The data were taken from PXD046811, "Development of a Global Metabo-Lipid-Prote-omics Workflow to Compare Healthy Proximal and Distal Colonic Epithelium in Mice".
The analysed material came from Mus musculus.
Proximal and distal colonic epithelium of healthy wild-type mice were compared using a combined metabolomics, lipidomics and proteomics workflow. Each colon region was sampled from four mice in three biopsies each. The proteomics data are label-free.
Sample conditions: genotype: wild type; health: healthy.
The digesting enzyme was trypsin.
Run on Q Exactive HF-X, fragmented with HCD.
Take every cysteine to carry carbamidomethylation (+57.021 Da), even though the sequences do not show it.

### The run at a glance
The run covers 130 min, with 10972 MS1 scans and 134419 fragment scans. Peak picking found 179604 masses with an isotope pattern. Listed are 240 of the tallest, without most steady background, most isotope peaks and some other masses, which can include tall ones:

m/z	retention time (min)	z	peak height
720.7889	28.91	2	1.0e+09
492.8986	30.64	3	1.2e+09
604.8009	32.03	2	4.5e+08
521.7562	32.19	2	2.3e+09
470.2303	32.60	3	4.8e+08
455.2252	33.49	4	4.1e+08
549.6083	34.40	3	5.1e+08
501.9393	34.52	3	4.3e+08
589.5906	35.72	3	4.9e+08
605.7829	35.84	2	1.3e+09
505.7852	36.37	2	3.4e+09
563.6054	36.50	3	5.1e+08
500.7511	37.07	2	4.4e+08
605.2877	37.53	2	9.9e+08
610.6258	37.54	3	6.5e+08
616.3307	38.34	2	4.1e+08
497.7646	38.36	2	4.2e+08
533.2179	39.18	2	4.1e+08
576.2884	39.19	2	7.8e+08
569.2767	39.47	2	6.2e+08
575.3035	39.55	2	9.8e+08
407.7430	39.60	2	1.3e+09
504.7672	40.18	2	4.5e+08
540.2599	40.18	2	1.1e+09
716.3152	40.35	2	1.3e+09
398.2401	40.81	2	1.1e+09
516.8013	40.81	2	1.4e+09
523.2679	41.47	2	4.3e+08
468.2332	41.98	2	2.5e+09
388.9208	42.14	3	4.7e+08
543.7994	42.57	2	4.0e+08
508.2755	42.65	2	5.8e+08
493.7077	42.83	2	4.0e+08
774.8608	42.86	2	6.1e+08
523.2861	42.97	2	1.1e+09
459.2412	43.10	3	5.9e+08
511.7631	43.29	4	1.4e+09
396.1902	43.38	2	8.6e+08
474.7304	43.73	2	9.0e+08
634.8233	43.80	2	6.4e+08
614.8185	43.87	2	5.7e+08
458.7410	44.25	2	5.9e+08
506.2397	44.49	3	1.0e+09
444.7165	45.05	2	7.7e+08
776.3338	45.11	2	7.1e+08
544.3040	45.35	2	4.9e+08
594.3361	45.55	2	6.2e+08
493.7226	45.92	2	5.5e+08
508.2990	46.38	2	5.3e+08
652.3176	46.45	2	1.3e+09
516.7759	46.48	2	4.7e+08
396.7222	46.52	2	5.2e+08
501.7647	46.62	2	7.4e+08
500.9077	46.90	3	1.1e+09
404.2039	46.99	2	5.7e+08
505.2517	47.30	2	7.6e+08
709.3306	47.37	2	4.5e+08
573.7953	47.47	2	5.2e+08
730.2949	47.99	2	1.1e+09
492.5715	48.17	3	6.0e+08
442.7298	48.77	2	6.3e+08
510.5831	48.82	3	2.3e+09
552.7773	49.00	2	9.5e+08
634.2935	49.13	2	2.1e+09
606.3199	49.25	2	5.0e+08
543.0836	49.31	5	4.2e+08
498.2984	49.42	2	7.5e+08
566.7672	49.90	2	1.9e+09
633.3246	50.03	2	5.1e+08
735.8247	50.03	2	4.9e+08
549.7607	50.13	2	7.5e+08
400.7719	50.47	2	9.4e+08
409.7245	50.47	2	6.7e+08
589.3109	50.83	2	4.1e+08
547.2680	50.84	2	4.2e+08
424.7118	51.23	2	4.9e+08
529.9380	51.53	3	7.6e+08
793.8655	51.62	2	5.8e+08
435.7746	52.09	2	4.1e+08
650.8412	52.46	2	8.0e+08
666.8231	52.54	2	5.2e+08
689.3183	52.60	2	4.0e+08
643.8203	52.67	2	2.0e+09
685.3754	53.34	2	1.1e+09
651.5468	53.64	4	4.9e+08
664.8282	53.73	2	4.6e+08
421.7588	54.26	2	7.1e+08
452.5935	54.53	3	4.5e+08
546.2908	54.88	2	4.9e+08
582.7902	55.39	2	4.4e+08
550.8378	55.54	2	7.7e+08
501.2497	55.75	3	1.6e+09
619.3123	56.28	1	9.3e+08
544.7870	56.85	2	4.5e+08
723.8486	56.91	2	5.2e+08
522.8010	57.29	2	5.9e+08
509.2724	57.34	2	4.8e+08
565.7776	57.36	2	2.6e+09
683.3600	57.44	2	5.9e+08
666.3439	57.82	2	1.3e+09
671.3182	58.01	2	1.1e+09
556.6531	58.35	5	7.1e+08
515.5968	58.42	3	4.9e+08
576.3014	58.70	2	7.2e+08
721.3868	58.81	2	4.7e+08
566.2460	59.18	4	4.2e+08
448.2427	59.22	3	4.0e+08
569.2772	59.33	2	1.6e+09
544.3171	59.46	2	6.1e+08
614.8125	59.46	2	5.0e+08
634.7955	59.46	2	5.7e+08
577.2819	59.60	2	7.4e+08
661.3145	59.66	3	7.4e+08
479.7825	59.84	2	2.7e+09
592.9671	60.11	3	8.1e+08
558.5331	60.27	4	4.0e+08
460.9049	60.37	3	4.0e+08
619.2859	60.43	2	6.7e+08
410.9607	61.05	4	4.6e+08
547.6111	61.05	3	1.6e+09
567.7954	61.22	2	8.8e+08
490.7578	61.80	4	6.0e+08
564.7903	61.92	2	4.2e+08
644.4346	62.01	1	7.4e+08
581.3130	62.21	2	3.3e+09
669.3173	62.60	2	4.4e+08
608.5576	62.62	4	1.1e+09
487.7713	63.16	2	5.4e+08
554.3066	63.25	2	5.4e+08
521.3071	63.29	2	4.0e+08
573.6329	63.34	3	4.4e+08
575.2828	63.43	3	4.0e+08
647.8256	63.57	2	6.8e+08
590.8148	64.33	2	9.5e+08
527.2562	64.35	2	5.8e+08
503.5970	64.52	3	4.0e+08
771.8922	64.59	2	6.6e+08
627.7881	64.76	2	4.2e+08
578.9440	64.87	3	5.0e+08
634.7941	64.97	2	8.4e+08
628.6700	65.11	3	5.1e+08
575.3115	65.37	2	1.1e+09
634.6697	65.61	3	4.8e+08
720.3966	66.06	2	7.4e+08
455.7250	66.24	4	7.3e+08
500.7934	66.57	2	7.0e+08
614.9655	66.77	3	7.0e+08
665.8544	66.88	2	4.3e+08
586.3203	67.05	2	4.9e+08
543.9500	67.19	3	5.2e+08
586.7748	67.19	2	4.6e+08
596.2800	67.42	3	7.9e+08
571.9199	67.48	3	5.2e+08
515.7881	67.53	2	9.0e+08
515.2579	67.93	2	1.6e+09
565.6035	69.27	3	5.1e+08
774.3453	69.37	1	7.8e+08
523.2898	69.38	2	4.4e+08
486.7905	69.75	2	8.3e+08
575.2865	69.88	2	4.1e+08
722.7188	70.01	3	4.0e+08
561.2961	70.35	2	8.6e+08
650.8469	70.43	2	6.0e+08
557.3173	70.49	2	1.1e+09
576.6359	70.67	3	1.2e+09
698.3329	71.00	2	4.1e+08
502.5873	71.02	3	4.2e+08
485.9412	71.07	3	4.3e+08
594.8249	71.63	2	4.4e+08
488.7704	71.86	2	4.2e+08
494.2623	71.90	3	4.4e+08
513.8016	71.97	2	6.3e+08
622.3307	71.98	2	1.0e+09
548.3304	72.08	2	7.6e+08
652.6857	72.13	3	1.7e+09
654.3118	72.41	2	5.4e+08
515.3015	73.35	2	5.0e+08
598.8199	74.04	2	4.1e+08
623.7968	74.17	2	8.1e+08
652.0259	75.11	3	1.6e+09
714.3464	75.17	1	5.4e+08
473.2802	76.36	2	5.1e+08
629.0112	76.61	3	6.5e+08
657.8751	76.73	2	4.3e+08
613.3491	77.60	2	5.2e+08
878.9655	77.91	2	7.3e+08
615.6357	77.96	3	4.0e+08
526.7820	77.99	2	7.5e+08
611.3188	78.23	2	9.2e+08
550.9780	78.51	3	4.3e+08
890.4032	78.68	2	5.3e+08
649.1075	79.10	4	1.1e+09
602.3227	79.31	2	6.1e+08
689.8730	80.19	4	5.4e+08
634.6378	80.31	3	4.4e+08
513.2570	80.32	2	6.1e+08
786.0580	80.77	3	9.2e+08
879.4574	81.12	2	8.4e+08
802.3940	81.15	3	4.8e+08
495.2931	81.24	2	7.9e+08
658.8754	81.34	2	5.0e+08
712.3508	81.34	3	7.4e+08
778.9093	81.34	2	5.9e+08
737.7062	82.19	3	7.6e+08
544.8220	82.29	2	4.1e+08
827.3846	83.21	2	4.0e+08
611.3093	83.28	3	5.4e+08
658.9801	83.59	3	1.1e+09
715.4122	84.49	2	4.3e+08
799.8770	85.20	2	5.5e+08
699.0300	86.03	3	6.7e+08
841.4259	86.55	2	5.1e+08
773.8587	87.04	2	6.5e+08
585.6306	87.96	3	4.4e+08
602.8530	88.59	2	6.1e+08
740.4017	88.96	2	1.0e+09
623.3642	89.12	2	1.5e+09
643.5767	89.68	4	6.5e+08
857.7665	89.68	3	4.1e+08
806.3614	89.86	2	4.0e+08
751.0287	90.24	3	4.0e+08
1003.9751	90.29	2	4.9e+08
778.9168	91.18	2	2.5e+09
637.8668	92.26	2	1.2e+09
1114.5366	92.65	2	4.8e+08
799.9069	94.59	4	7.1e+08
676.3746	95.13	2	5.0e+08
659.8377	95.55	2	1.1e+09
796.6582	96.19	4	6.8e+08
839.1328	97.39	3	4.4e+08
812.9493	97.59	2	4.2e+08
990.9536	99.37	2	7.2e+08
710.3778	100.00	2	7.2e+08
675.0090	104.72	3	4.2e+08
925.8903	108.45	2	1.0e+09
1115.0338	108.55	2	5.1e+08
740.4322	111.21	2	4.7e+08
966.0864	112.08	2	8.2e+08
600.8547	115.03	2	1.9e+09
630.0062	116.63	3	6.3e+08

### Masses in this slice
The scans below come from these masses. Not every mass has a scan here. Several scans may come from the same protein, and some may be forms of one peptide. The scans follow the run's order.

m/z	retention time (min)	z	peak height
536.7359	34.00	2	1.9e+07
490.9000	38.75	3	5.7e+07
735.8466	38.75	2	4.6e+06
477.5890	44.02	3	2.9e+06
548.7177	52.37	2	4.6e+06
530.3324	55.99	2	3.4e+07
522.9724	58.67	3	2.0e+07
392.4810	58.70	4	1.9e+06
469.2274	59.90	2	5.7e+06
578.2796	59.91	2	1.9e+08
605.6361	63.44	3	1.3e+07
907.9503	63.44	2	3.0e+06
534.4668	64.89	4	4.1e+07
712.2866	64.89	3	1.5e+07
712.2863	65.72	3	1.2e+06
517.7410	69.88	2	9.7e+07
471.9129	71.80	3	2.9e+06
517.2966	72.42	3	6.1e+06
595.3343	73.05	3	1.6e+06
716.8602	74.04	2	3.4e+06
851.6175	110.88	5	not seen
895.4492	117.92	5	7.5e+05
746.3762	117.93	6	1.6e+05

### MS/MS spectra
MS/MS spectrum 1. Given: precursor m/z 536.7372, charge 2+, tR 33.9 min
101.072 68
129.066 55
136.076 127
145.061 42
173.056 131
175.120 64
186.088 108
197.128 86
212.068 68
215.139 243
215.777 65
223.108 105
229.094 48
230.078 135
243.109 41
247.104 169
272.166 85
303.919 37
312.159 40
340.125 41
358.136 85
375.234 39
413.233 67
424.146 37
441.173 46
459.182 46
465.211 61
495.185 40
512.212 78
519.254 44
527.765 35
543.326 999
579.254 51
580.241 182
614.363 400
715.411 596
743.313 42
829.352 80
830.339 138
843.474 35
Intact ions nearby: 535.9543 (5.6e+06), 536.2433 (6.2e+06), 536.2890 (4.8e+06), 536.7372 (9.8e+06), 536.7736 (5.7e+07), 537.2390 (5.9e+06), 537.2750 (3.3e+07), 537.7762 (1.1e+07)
Best hit: EISYN[+0.9840]GCTK
Reliability: 80%
Next best: anything else (20%)
Peak identities:
136.08: immonium Y
215.14: a2
312.16: b3-H2O
465.21: y4
580.24: y5
743.31: y6
830.34: y7

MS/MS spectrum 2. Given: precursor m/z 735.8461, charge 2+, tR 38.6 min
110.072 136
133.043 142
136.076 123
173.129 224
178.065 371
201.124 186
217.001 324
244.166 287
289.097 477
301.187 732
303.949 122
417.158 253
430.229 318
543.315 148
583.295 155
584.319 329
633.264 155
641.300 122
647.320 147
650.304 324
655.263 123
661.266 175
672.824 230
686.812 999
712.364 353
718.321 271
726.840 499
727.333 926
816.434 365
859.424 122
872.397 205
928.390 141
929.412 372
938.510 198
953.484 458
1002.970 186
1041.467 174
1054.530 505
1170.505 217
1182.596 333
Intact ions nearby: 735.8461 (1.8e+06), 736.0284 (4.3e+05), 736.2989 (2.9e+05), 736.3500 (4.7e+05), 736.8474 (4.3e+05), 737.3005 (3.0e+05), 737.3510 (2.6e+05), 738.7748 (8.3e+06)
Best hit: CQQTHCIIEGPK
Reliability: 99%
Peak identities:
110.07: immonium H
133.04: a1
244.17: y2
289.10: b2
301.19: y3
417.16: b3
430.23: y4
543.32: y5
583.30: y10-NH3 2+
647.32: y11-NH3 2+
655.26: b5
726.84: precursor-H2O 2+
727.33: precursor-NH3 2+
816.43: y7
928.39: b7
953.48: y8
1041.47: b8
1054.53: y9
1170.51: b9
1182.60: y10

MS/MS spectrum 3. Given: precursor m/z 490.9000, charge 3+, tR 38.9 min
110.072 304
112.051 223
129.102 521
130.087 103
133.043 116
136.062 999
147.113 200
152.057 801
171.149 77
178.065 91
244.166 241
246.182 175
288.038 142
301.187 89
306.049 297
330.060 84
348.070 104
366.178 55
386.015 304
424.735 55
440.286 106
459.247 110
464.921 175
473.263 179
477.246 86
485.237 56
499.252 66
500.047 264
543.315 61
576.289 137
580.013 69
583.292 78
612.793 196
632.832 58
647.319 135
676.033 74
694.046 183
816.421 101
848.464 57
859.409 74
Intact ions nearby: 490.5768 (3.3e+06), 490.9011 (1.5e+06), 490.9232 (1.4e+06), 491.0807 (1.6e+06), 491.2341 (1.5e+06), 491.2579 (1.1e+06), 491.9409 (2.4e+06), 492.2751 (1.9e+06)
The same neutral mass as scan 2, in a different charge state and at about the same time. Recurring here: that scan's y2, y3, y5 and y7.
Best hit: CQQTHCIIEGPK
Reliability: 99%
Peak identities:
110.07: immonium H
129.10: y1-H2O
130.09: y1-NH3
133.04: a1
147.11: y1
244.17: y2
301.19: y3
477.25: y8 2+
543.32: y5
583.29: y10-NH3 2+
647.32: y11-NH3 2+
816.42: y7

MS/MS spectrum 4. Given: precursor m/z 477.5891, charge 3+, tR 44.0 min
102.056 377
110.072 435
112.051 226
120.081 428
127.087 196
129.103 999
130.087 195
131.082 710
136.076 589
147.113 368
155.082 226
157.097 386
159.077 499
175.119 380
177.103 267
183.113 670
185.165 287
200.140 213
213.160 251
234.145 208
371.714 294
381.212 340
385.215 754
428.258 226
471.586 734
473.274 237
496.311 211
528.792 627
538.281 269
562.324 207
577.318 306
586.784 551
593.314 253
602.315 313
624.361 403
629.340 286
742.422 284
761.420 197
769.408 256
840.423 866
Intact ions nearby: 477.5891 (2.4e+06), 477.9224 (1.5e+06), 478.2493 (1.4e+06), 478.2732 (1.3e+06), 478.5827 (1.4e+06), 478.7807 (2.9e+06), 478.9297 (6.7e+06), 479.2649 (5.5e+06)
Best hit: QVEEALHQLHAR
Reliability: 99%
Peak identities:
102.06: immonium E
110.07: immonium H
175.12: y1
200.14: a2
381.21: y6 2+
471.59: precursor-H2O 3+
473.27: y8 2+
528.79: y9-H2O 2+
593.31: b10 2+
602.32: y10 2+
624.36: y5
761.42: y6

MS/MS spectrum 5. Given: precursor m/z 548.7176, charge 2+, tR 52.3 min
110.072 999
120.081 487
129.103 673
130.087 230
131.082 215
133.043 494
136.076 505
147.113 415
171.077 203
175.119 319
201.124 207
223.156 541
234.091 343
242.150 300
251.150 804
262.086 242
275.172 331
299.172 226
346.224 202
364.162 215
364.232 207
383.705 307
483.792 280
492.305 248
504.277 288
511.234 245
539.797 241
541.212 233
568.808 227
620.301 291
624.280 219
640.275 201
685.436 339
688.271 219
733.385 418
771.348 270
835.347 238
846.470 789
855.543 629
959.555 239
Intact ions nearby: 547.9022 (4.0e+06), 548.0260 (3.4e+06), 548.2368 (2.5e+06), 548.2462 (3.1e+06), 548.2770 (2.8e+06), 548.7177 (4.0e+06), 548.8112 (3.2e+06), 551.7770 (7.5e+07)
Best hit: CTFFSCM[+15.9949]K
Reliability: 99%
Peak identities:
120.08: immonium F
129.10: y1-H2O
130.09: y1-NH3
133.04: a1
147.11: y1
234.09: a2
262.09: b2
541.21: y4
624.28: y5-CH4SO
771.35: y6-CH4SO
835.35: y6
Probable co-eluting peptide: HLIIGVSSDR, 2+, precursor 548.81. Ions: y1 175.12, b2 251.15, b3 364.23, y6 620.30, y7 733.39, y8 846.47, y9 959.56

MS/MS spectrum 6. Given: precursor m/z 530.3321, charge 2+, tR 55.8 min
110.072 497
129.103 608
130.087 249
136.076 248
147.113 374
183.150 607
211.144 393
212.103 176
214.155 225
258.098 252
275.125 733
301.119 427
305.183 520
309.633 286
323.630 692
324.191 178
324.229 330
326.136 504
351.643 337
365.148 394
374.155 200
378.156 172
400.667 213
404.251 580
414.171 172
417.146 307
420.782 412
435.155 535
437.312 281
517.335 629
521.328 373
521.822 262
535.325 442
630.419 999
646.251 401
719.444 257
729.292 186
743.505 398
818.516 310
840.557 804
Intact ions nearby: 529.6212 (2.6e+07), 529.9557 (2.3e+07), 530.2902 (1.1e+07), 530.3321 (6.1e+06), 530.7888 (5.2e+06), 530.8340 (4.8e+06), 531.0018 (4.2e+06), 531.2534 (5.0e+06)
Best hit: QLVALPYKK
Reliability: 99%
Peak identities:
129.10: y1-H2O
130.09: y1-NH3
136.08: immonium Y
147.11: y1
214.16: a2
324.19: b3-NH3
521.33: precursor-H2O 2+
521.82: precursor-NH3 2+
535.33: y4
719.44: y6
818.52: y7

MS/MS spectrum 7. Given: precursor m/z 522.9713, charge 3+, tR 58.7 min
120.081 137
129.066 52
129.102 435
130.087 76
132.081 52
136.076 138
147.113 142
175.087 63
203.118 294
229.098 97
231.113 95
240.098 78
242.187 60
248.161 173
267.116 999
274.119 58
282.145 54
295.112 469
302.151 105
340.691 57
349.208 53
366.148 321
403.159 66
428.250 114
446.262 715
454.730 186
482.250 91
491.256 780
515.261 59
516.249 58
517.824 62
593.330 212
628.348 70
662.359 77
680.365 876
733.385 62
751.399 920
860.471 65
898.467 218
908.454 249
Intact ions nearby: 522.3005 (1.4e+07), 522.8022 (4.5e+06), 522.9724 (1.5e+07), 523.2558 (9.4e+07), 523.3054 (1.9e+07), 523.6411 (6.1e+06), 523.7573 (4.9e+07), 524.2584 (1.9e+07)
Best hit: QQYIILKPGEIHK
Reliability: 90%
Peak identities:
129.10: y1-H2O
130.09: y1-NH3
136.08: immonium Y
147.11: y1
240.10: b2-NH3
340.69: y6 2+
403.16: b3-NH3
515.26: b4-H2O
516.25: b4-NH3
517.82: y9 2+
628.35: b5-H2O
662.36: y6-H2O
680.37: y6
Probable co-eluting peptide: M[+15.9949]FASFPTTK, 2+, precursor 523.25. Ions: y2 248.16, b2 295.11, y3 349.21, b3 366.15, y4 446.26, y5 593.33, y7 751.40, y8 898.47

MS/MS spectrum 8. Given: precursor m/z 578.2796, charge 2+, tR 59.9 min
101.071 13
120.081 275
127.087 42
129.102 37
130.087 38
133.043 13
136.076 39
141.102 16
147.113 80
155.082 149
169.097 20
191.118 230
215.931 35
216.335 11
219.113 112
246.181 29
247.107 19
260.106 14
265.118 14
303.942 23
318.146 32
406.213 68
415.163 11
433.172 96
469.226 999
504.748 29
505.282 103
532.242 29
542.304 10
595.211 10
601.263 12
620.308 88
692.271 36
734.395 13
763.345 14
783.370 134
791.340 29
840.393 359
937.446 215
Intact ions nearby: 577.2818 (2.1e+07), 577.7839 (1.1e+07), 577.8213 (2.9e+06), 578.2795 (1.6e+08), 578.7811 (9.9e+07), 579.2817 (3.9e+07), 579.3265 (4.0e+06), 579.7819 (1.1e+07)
Best hit: FAPGYDVCVK
Reliability: 99%
Peak identities:
120.08: immonium F
127.09: internal-PG-CO
129.10: y1-H2O
130.09: y1-NH3
133.04: immonium C(cam)
136.08: immonium Y
141.10: internal-AP-CO
147.11: y1
155.08: internal-PG
169.10: internal-AP
191.12: a2
219.11: b2
246.18: y2
260.11: internal-VC
318.15: internal-PGY
406.21: y3
433.17: internal-PGYD
469.23: y8 2+
504.75: y9 2+
505.28: y4
532.24: internal-PGYDV
620.31: y5
692.27: internal-PGYDVC
783.37: y6
840.39: y7
937.45: y8

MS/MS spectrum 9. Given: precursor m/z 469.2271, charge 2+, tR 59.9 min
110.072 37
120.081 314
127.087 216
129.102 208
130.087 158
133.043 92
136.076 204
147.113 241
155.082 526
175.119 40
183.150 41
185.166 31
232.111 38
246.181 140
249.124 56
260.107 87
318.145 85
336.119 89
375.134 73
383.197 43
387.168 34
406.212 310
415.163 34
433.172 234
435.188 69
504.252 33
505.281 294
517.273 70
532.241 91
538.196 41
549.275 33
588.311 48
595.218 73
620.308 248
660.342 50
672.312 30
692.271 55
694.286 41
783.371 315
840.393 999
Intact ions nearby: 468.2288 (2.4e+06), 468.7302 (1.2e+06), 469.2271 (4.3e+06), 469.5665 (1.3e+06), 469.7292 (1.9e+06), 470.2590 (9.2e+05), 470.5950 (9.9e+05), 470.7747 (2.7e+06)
Relative to scan 8, the neutral mass is about 218.10 Da lighter. The two peak together, so the shorter may have broken off the longer in the ion source. Recurring here: scan 8's y1, y2, y3, y4, y5, y6 and y7.
Best hit: PGYDVCVK
Reliability: 99%
Peak identities:
127.09: a2
129.10: y1-H2O
130.09: y1-NH3
133.04: immonium C(cam)
136.08: immonium Y
147.11: y1
155.08: b2
232.11: internal-VC-CO
246.18: y2
260.11: internal-VC
318.15: b3
336.12: internal-GYD
375.13: internal-DVC
406.21: y3
415.16: b4-H2O
433.17: b4
435.19: internal-GYDV
505.28: y4
532.24: b5
538.20: internal-YDVC
620.31: y5
692.27: b6
783.37: y6
840.39: y7

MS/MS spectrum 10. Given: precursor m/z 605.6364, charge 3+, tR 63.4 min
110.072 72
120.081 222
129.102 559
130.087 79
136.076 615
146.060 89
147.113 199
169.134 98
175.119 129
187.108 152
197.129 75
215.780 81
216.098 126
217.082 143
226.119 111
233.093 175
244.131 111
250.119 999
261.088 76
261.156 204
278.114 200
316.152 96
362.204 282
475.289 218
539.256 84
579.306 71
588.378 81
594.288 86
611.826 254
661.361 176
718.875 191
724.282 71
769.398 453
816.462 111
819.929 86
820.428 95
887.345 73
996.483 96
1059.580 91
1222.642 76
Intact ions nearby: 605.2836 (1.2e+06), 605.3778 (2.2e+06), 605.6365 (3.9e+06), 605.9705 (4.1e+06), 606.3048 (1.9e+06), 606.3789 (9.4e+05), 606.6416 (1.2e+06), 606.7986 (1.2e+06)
Best hit: NYTDVYDKNNLLTNK
Reliability: 99%
Peak identities:
129.10: y1-H2O
130.09: y1-NH3
136.08: immonium Y
147.11: y1
216.10: internal-TN
217.08: internal-TD
244.13: y2-NH3
250.12: a2
261.09: b2-NH3
261.16: y2
278.11: b2
316.15: internal-TDV
362.20: y3
475.29: y4
588.38: y5
611.83: y10 2+
661.36: y11 2+
718.88: y12 2+
769.40: y13 2+
816.46: y7
1059.58: y9
1222.64: y10

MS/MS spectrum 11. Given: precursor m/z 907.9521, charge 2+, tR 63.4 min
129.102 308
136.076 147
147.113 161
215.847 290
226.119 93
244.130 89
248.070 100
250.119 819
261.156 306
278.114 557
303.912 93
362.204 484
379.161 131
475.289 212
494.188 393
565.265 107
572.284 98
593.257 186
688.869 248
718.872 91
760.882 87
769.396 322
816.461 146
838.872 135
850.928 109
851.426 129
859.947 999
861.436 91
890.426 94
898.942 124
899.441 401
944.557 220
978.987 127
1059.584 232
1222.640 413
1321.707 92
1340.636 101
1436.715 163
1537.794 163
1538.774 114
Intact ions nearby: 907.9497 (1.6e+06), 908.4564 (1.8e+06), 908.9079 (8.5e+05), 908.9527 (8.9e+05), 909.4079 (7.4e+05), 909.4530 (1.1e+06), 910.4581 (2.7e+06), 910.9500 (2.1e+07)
The same neutral mass as scan 10, in a different charge state and at about the same time. Recurring here: that scan's y2, y3, y4, y7, y9, y10, y12 2+ and y13 2+.
Best hit: NYTDVYDKNNLLTNK
Reliability: 99%
Peak identities:
129.10: y1-H2O
136.08: immonium Y
147.11: y1
244.13: y2-NH3
250.12: a2
261.16: y2
278.11: b2
362.20: y3
379.16: b3
475.29: y4
494.19: b4
565.27: a5
593.26: b5
718.87: y12 2+
760.88: y13-NH3 2+
769.40: y13 2+
816.46: y7
850.93: y14 2+
851.43: y14 2+ 13C
898.94: precursor-H2O 2+
899.44: precursor-NH3 2+
944.56: y8
1059.58: y9
1222.64: y10
1321.71: y11
1537.79: y13

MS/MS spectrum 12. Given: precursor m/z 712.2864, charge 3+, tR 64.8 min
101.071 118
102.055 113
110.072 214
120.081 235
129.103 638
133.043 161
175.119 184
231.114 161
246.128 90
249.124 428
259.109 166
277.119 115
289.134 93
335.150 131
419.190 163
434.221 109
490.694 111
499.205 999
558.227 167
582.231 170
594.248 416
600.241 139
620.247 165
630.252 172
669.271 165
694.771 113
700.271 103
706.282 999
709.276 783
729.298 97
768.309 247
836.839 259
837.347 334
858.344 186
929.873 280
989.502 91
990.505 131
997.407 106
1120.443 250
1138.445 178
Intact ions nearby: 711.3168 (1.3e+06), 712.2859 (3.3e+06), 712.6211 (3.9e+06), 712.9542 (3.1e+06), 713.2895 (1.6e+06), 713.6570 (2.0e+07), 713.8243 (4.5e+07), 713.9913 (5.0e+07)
Best hit: EFGEHFEFDCKDCVCR
Reliability: 99%
Peak identities:
102.06: a1
110.07: immonium H
120.08: immonium F
133.04: immonium C(cam)
175.12: y1
249.12: a2
259.11: b2-H2O
277.12: b2
289.13: internal-CK
335.15: y2
419.19: y6 2+
434.22: y3
490.69: y7-NH3 2+
499.21: y7 2+
582.23: b5-H2O
594.25: y4
600.24: b5
620.25: y14 3+
630.25: y9 2+
669.27: y15 3+
694.77: y10 2+
706.28: precursor-H2O 3+
709.28: y5
729.30: b6-H2O
768.31: y11 2+
836.84: y12 2+
837.35: y12 2+ 13C
858.34: b7-H2O
929.87: y14 2+
997.41: y7
1120.44: b9-H2O
1138.45: b9

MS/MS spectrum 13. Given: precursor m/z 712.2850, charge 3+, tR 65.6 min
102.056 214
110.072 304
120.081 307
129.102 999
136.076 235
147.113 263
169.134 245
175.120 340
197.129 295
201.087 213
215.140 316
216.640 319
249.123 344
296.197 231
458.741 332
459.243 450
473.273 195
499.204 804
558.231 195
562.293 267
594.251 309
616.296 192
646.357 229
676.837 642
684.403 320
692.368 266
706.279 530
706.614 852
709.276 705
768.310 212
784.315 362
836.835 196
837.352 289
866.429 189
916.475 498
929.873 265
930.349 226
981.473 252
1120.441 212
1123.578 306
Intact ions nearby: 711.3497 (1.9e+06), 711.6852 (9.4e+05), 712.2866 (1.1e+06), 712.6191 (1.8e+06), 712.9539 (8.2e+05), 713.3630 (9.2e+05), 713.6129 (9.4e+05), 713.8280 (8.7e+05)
The same precursor as scan 12. Shared peaks include scan 12's y1, y4, y5, y7 2+, y11 2+, y12 2+ and y14 2+.
Best hit: EFGEHFEFDCKDCVCR
Reliability: 90%
Peak identities:
102.06: a1
110.07: immonium H
120.08: immonium F
175.12: y1
249.12: a2
499.20: y7 2+
594.25: y4
706.28: precursor-H2O 3+
706.61: precursor-NH3 3+
709.28: y5
768.31: y11 2+
836.84: y12 2+
929.87: y14 2+
1120.44: b9-H2O

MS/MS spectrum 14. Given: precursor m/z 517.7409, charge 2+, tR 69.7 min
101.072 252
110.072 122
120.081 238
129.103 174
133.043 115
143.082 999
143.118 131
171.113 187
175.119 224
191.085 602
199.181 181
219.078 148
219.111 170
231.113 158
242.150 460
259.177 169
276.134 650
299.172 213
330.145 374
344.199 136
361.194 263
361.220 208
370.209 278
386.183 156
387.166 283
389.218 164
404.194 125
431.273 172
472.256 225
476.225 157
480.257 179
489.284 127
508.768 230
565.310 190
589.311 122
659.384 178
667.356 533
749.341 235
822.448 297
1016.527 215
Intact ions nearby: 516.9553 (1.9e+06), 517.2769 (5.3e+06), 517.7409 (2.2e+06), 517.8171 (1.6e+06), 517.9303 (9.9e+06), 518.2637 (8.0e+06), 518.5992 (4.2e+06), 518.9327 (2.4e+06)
Best hit: EGVCIDWR
Reliability: 90%
Peak identities:
133.04: immonium C(cam)
175.12: y1
476.23: y3
589.31: y4
749.34: y5
Probable co-eluting peptide: SMGFIGHYLDQKR, 3+, precursor 517.93. Ions: b2 219.08, y3 431.27, y5 659.38, y6 822.45, y8 1016.53

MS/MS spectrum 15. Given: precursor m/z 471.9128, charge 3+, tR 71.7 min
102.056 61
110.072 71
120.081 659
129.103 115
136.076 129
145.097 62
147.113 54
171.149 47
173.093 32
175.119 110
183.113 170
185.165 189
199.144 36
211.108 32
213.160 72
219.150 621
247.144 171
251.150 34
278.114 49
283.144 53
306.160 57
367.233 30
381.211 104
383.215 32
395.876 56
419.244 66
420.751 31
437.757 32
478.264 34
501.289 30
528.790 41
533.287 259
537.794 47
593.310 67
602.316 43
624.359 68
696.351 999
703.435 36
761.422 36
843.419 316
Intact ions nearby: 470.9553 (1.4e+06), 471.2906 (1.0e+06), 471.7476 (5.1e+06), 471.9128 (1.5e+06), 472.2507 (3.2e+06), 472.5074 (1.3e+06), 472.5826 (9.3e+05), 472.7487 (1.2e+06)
Compared with scan 4, the neutral mass is about 17.03 Da lighter. Shared peaks include scan 4's y1, y5, y6, y6 2+ and y10 2+.
Best hit: [-17.0265]-QVEEALHQLHAR
Reliability: 99%
Peak identities:
102.06: immonium E
110.07: immonium H
175.12: y1
183.11: a2
211.11: b2
381.21: y6 2+
383.22: y3
437.76: y7 2+
528.79: y9-H2O 2+
537.79: y9 2+
593.31: y10-H2O 2+
602.32: y10 2+
624.36: y5
761.42: y6
Probable co-eluting peptide: VFYNIMR, 2+, precursor 471.75. Ions: b2 247.14, y2 306.16, y3 419.24, y4 533.29, y5 696.35, y6 843.42

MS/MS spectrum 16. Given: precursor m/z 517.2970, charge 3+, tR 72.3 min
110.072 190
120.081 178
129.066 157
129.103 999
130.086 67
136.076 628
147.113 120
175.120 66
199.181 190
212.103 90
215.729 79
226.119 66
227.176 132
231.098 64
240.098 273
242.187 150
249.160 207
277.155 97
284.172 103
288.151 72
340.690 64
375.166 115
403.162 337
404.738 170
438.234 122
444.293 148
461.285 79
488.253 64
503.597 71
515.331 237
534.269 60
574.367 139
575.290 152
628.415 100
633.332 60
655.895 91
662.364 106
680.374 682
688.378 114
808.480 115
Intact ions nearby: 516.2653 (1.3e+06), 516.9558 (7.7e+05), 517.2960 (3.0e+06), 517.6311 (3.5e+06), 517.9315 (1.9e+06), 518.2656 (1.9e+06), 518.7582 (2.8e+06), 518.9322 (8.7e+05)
Compared with scan 7, the neutral mass is about 17.02 Da lighter. Shared peaks include that scan's y1, y6 and y6 2+.
Best hit: [-17.0265]-QQYIILKPGEIHK
Reliability: 99%
Peak identities:
110.07: immonium H
129.10: y1-H2O
130.09: y1-NH3
136.08: immonium Y
147.11: y1
199.18: internal-II-CO
212.10: a2
227.18: internal-II
240.10: b2
242.19: internal-LK
249.16: internal-YI-CO
277.16: internal-YI
284.17: y2
340.69: y6 2+
375.17: a3
403.16: b3
404.74: y7 2+
461.29: y8 2+
534.27: internal-PGEIH
574.37: y10 2+
655.90: y11 2+
662.36: y6-H2O
680.37: y6

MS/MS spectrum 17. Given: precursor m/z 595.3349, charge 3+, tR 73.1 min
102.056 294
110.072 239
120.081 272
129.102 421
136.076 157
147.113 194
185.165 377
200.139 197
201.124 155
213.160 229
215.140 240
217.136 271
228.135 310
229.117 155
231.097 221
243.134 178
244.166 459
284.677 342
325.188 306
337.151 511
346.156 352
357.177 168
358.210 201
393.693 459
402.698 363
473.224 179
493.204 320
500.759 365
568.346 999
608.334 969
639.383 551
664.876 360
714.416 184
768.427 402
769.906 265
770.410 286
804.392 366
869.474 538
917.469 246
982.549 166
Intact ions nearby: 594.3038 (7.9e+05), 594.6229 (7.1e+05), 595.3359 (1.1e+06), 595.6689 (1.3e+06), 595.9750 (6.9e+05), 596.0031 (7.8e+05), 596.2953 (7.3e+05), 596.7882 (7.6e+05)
Best hit: GGLEVLPQALHNHLASK
Reliability: 90%
Peak identities:
102.06: immonium E
110.07: immonium H
129.10: y1-H2O
147.11: y1
200.14: a3
201.12: y4-NH3 2+
228.14: b3
357.18: b4
608.33: y11 2+
664.88: y12 2+
714.42: y13 2+

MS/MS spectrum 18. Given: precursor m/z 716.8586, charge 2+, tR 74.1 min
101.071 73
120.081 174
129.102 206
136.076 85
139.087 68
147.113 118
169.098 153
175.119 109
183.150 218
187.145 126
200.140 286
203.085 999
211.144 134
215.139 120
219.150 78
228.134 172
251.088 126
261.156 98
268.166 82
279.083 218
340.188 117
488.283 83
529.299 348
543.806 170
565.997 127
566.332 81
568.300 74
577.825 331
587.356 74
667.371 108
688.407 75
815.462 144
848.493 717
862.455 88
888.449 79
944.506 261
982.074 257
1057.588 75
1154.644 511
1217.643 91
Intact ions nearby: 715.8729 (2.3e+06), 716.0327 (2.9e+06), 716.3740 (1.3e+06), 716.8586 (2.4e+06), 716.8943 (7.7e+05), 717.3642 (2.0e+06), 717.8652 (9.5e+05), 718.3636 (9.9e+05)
Best hit: MM[+15.9949]PIEVEVQVNK
Reliability: 50%
Next best: M[+15.9949]MPIEVEVQVNK (40%)
Peak identities for the leading candidate:
101.07: immonium Q
129.10: y1-H2O
147.11: y1
251.09: a2
261.16: y2
279.08: b2
340.19: internal-PIE
488.28: y4
529.30: y9 2+
568.30: internal-PIEVE
577.83: y10 2+
587.36: y5
667.37: internal-PIEVEV
815.46: y7
944.51: y8
1057.59: y9
1154.64: y10

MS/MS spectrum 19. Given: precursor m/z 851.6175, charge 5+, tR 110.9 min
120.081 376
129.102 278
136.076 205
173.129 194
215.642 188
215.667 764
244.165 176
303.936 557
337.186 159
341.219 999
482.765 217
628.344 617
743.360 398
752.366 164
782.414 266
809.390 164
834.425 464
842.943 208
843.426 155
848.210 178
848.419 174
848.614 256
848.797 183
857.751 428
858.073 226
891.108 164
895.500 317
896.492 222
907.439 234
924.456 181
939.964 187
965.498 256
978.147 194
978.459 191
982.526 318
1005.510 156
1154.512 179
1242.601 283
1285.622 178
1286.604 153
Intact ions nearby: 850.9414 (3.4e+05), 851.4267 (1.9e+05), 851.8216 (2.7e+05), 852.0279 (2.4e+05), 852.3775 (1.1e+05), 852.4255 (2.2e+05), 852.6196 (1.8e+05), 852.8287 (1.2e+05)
Best hit: RPATTTPGLSLN[+0.9840]NCTVSPVCHLIMDSLFSQCHAFVPPK
Reliability: 25%
Next best: RPATTTPGLSLNN[+0.9840]CTVSPVCHLIMDSLFSQCHAFVPPK (20%); anything else (55%)
Peak identities for the leading candidate:
120.08: immonium F
129.10: y1-H2O
244.17: y2
341.22: y3
482.77: b10-H2O 2+
628.34: b6
782.41: b8
848.21: precursor-NH3 5+
895.50: b9
965.50: b10-NH3
982.53: b10
1285.62: y22 2+

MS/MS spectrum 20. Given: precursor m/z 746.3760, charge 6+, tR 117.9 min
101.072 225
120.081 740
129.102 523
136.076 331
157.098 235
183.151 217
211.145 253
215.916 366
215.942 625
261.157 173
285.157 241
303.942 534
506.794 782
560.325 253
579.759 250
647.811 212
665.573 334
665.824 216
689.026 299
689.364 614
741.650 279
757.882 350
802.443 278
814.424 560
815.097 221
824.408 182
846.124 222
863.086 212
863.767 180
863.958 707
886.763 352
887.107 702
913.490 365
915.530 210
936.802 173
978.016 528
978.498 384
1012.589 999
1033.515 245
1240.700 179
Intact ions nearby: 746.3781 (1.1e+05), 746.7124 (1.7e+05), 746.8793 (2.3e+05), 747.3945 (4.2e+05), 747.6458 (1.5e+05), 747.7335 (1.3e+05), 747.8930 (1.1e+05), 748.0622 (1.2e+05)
Best hit: ELSHHEFFMPGLVDTHIHAPQYAFAGSNVDLPLLEWLNK
Reliability: 90%
Peak identities:
101.07: immonium Q
120.08: immonium F
129.10: y1-H2O
136.08: immonium Y
261.16: y2
506.79: y8 2+
560.33: y4
579.76: b9 2+
689.36: y5
802.44: y6
863.09: b22 3+
886.76: b23 3+
915.53: y7
1012.59: y8
1240.70: y10

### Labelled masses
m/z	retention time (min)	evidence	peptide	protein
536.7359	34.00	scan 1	EISYN[+0.9840]GCTK (uncertain)	Muc2, if the peptide is right
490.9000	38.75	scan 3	CQQTHCIIEGPK	Muc2
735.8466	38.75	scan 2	CQQTHCIIEGPK	Muc2
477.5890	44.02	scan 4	QVEEALHQLHAR	Psmd9
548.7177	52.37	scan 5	CTFFSCM[+15.9949]K	Muc2
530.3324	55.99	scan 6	QLVALPYKK	Muc2
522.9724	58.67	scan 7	QQYIILKPGEIHK	Muc2
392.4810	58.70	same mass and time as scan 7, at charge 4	QQYIILKPGEIHK	Muc2
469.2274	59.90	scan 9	PGYDVCVK	Muc2
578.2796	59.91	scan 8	FAPGYDVCVK	Muc2
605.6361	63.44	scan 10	NYTDVYDKNNLLTNK	Gda
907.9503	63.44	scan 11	NYTDVYDKNNLLTNK	Gda
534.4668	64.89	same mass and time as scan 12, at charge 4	EFGEHFEFDCKDCVCR	Muc2
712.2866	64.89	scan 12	EFGEHFEFDCKDCVCR	Muc2
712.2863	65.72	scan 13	EFGEHFEFDCKDCVCR	Muc2
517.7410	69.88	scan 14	EGVCIDWR	Muc2
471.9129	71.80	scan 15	[-17.0265]-QVEEALHQLHAR	Psmd9
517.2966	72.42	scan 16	[-17.0265]-QQYIILKPGEIHK	Muc2
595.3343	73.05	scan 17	GGLEVLPQALHNHLASK	Ppox
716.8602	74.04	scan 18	MM[+15.9949]PIEVEVQVNK (site uncertain)	Muc2
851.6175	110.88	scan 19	RPATTTPGLSLN[+0.9840]NCTVSPVCHLIMDSLFSQCHAFVPPK (only a guess)	Muc2, if the peptide is right
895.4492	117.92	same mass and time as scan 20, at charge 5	ELSHHEFFMPGLVDTHIHAPQYAFAGSNVDLPLLEWLNK	Gda
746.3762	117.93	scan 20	ELSHHEFFMPGLVDTHIHAPQYAFAGSNVDLPLLEWLNK	Gda

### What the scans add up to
- Scans 2, 3, 5, 6, 7, 8, 9, 12, 13, 14, 16 and 18: 9 peptides of Mucin-2 (Muc2, Q80Z19). These scans cover residues 3956-3976, 4141-4148, 4200-4209, 4222-4237, 4386-4410 and 4416-4423 of its 4576 residues. Scans 1 and 19 may belong here too.
- Scans 10, 11 and 20: 2 peptides of Guanine deaminase (Gda, Q9R111). These scans cover residues 67-105 and 260-274 of its 454 residues.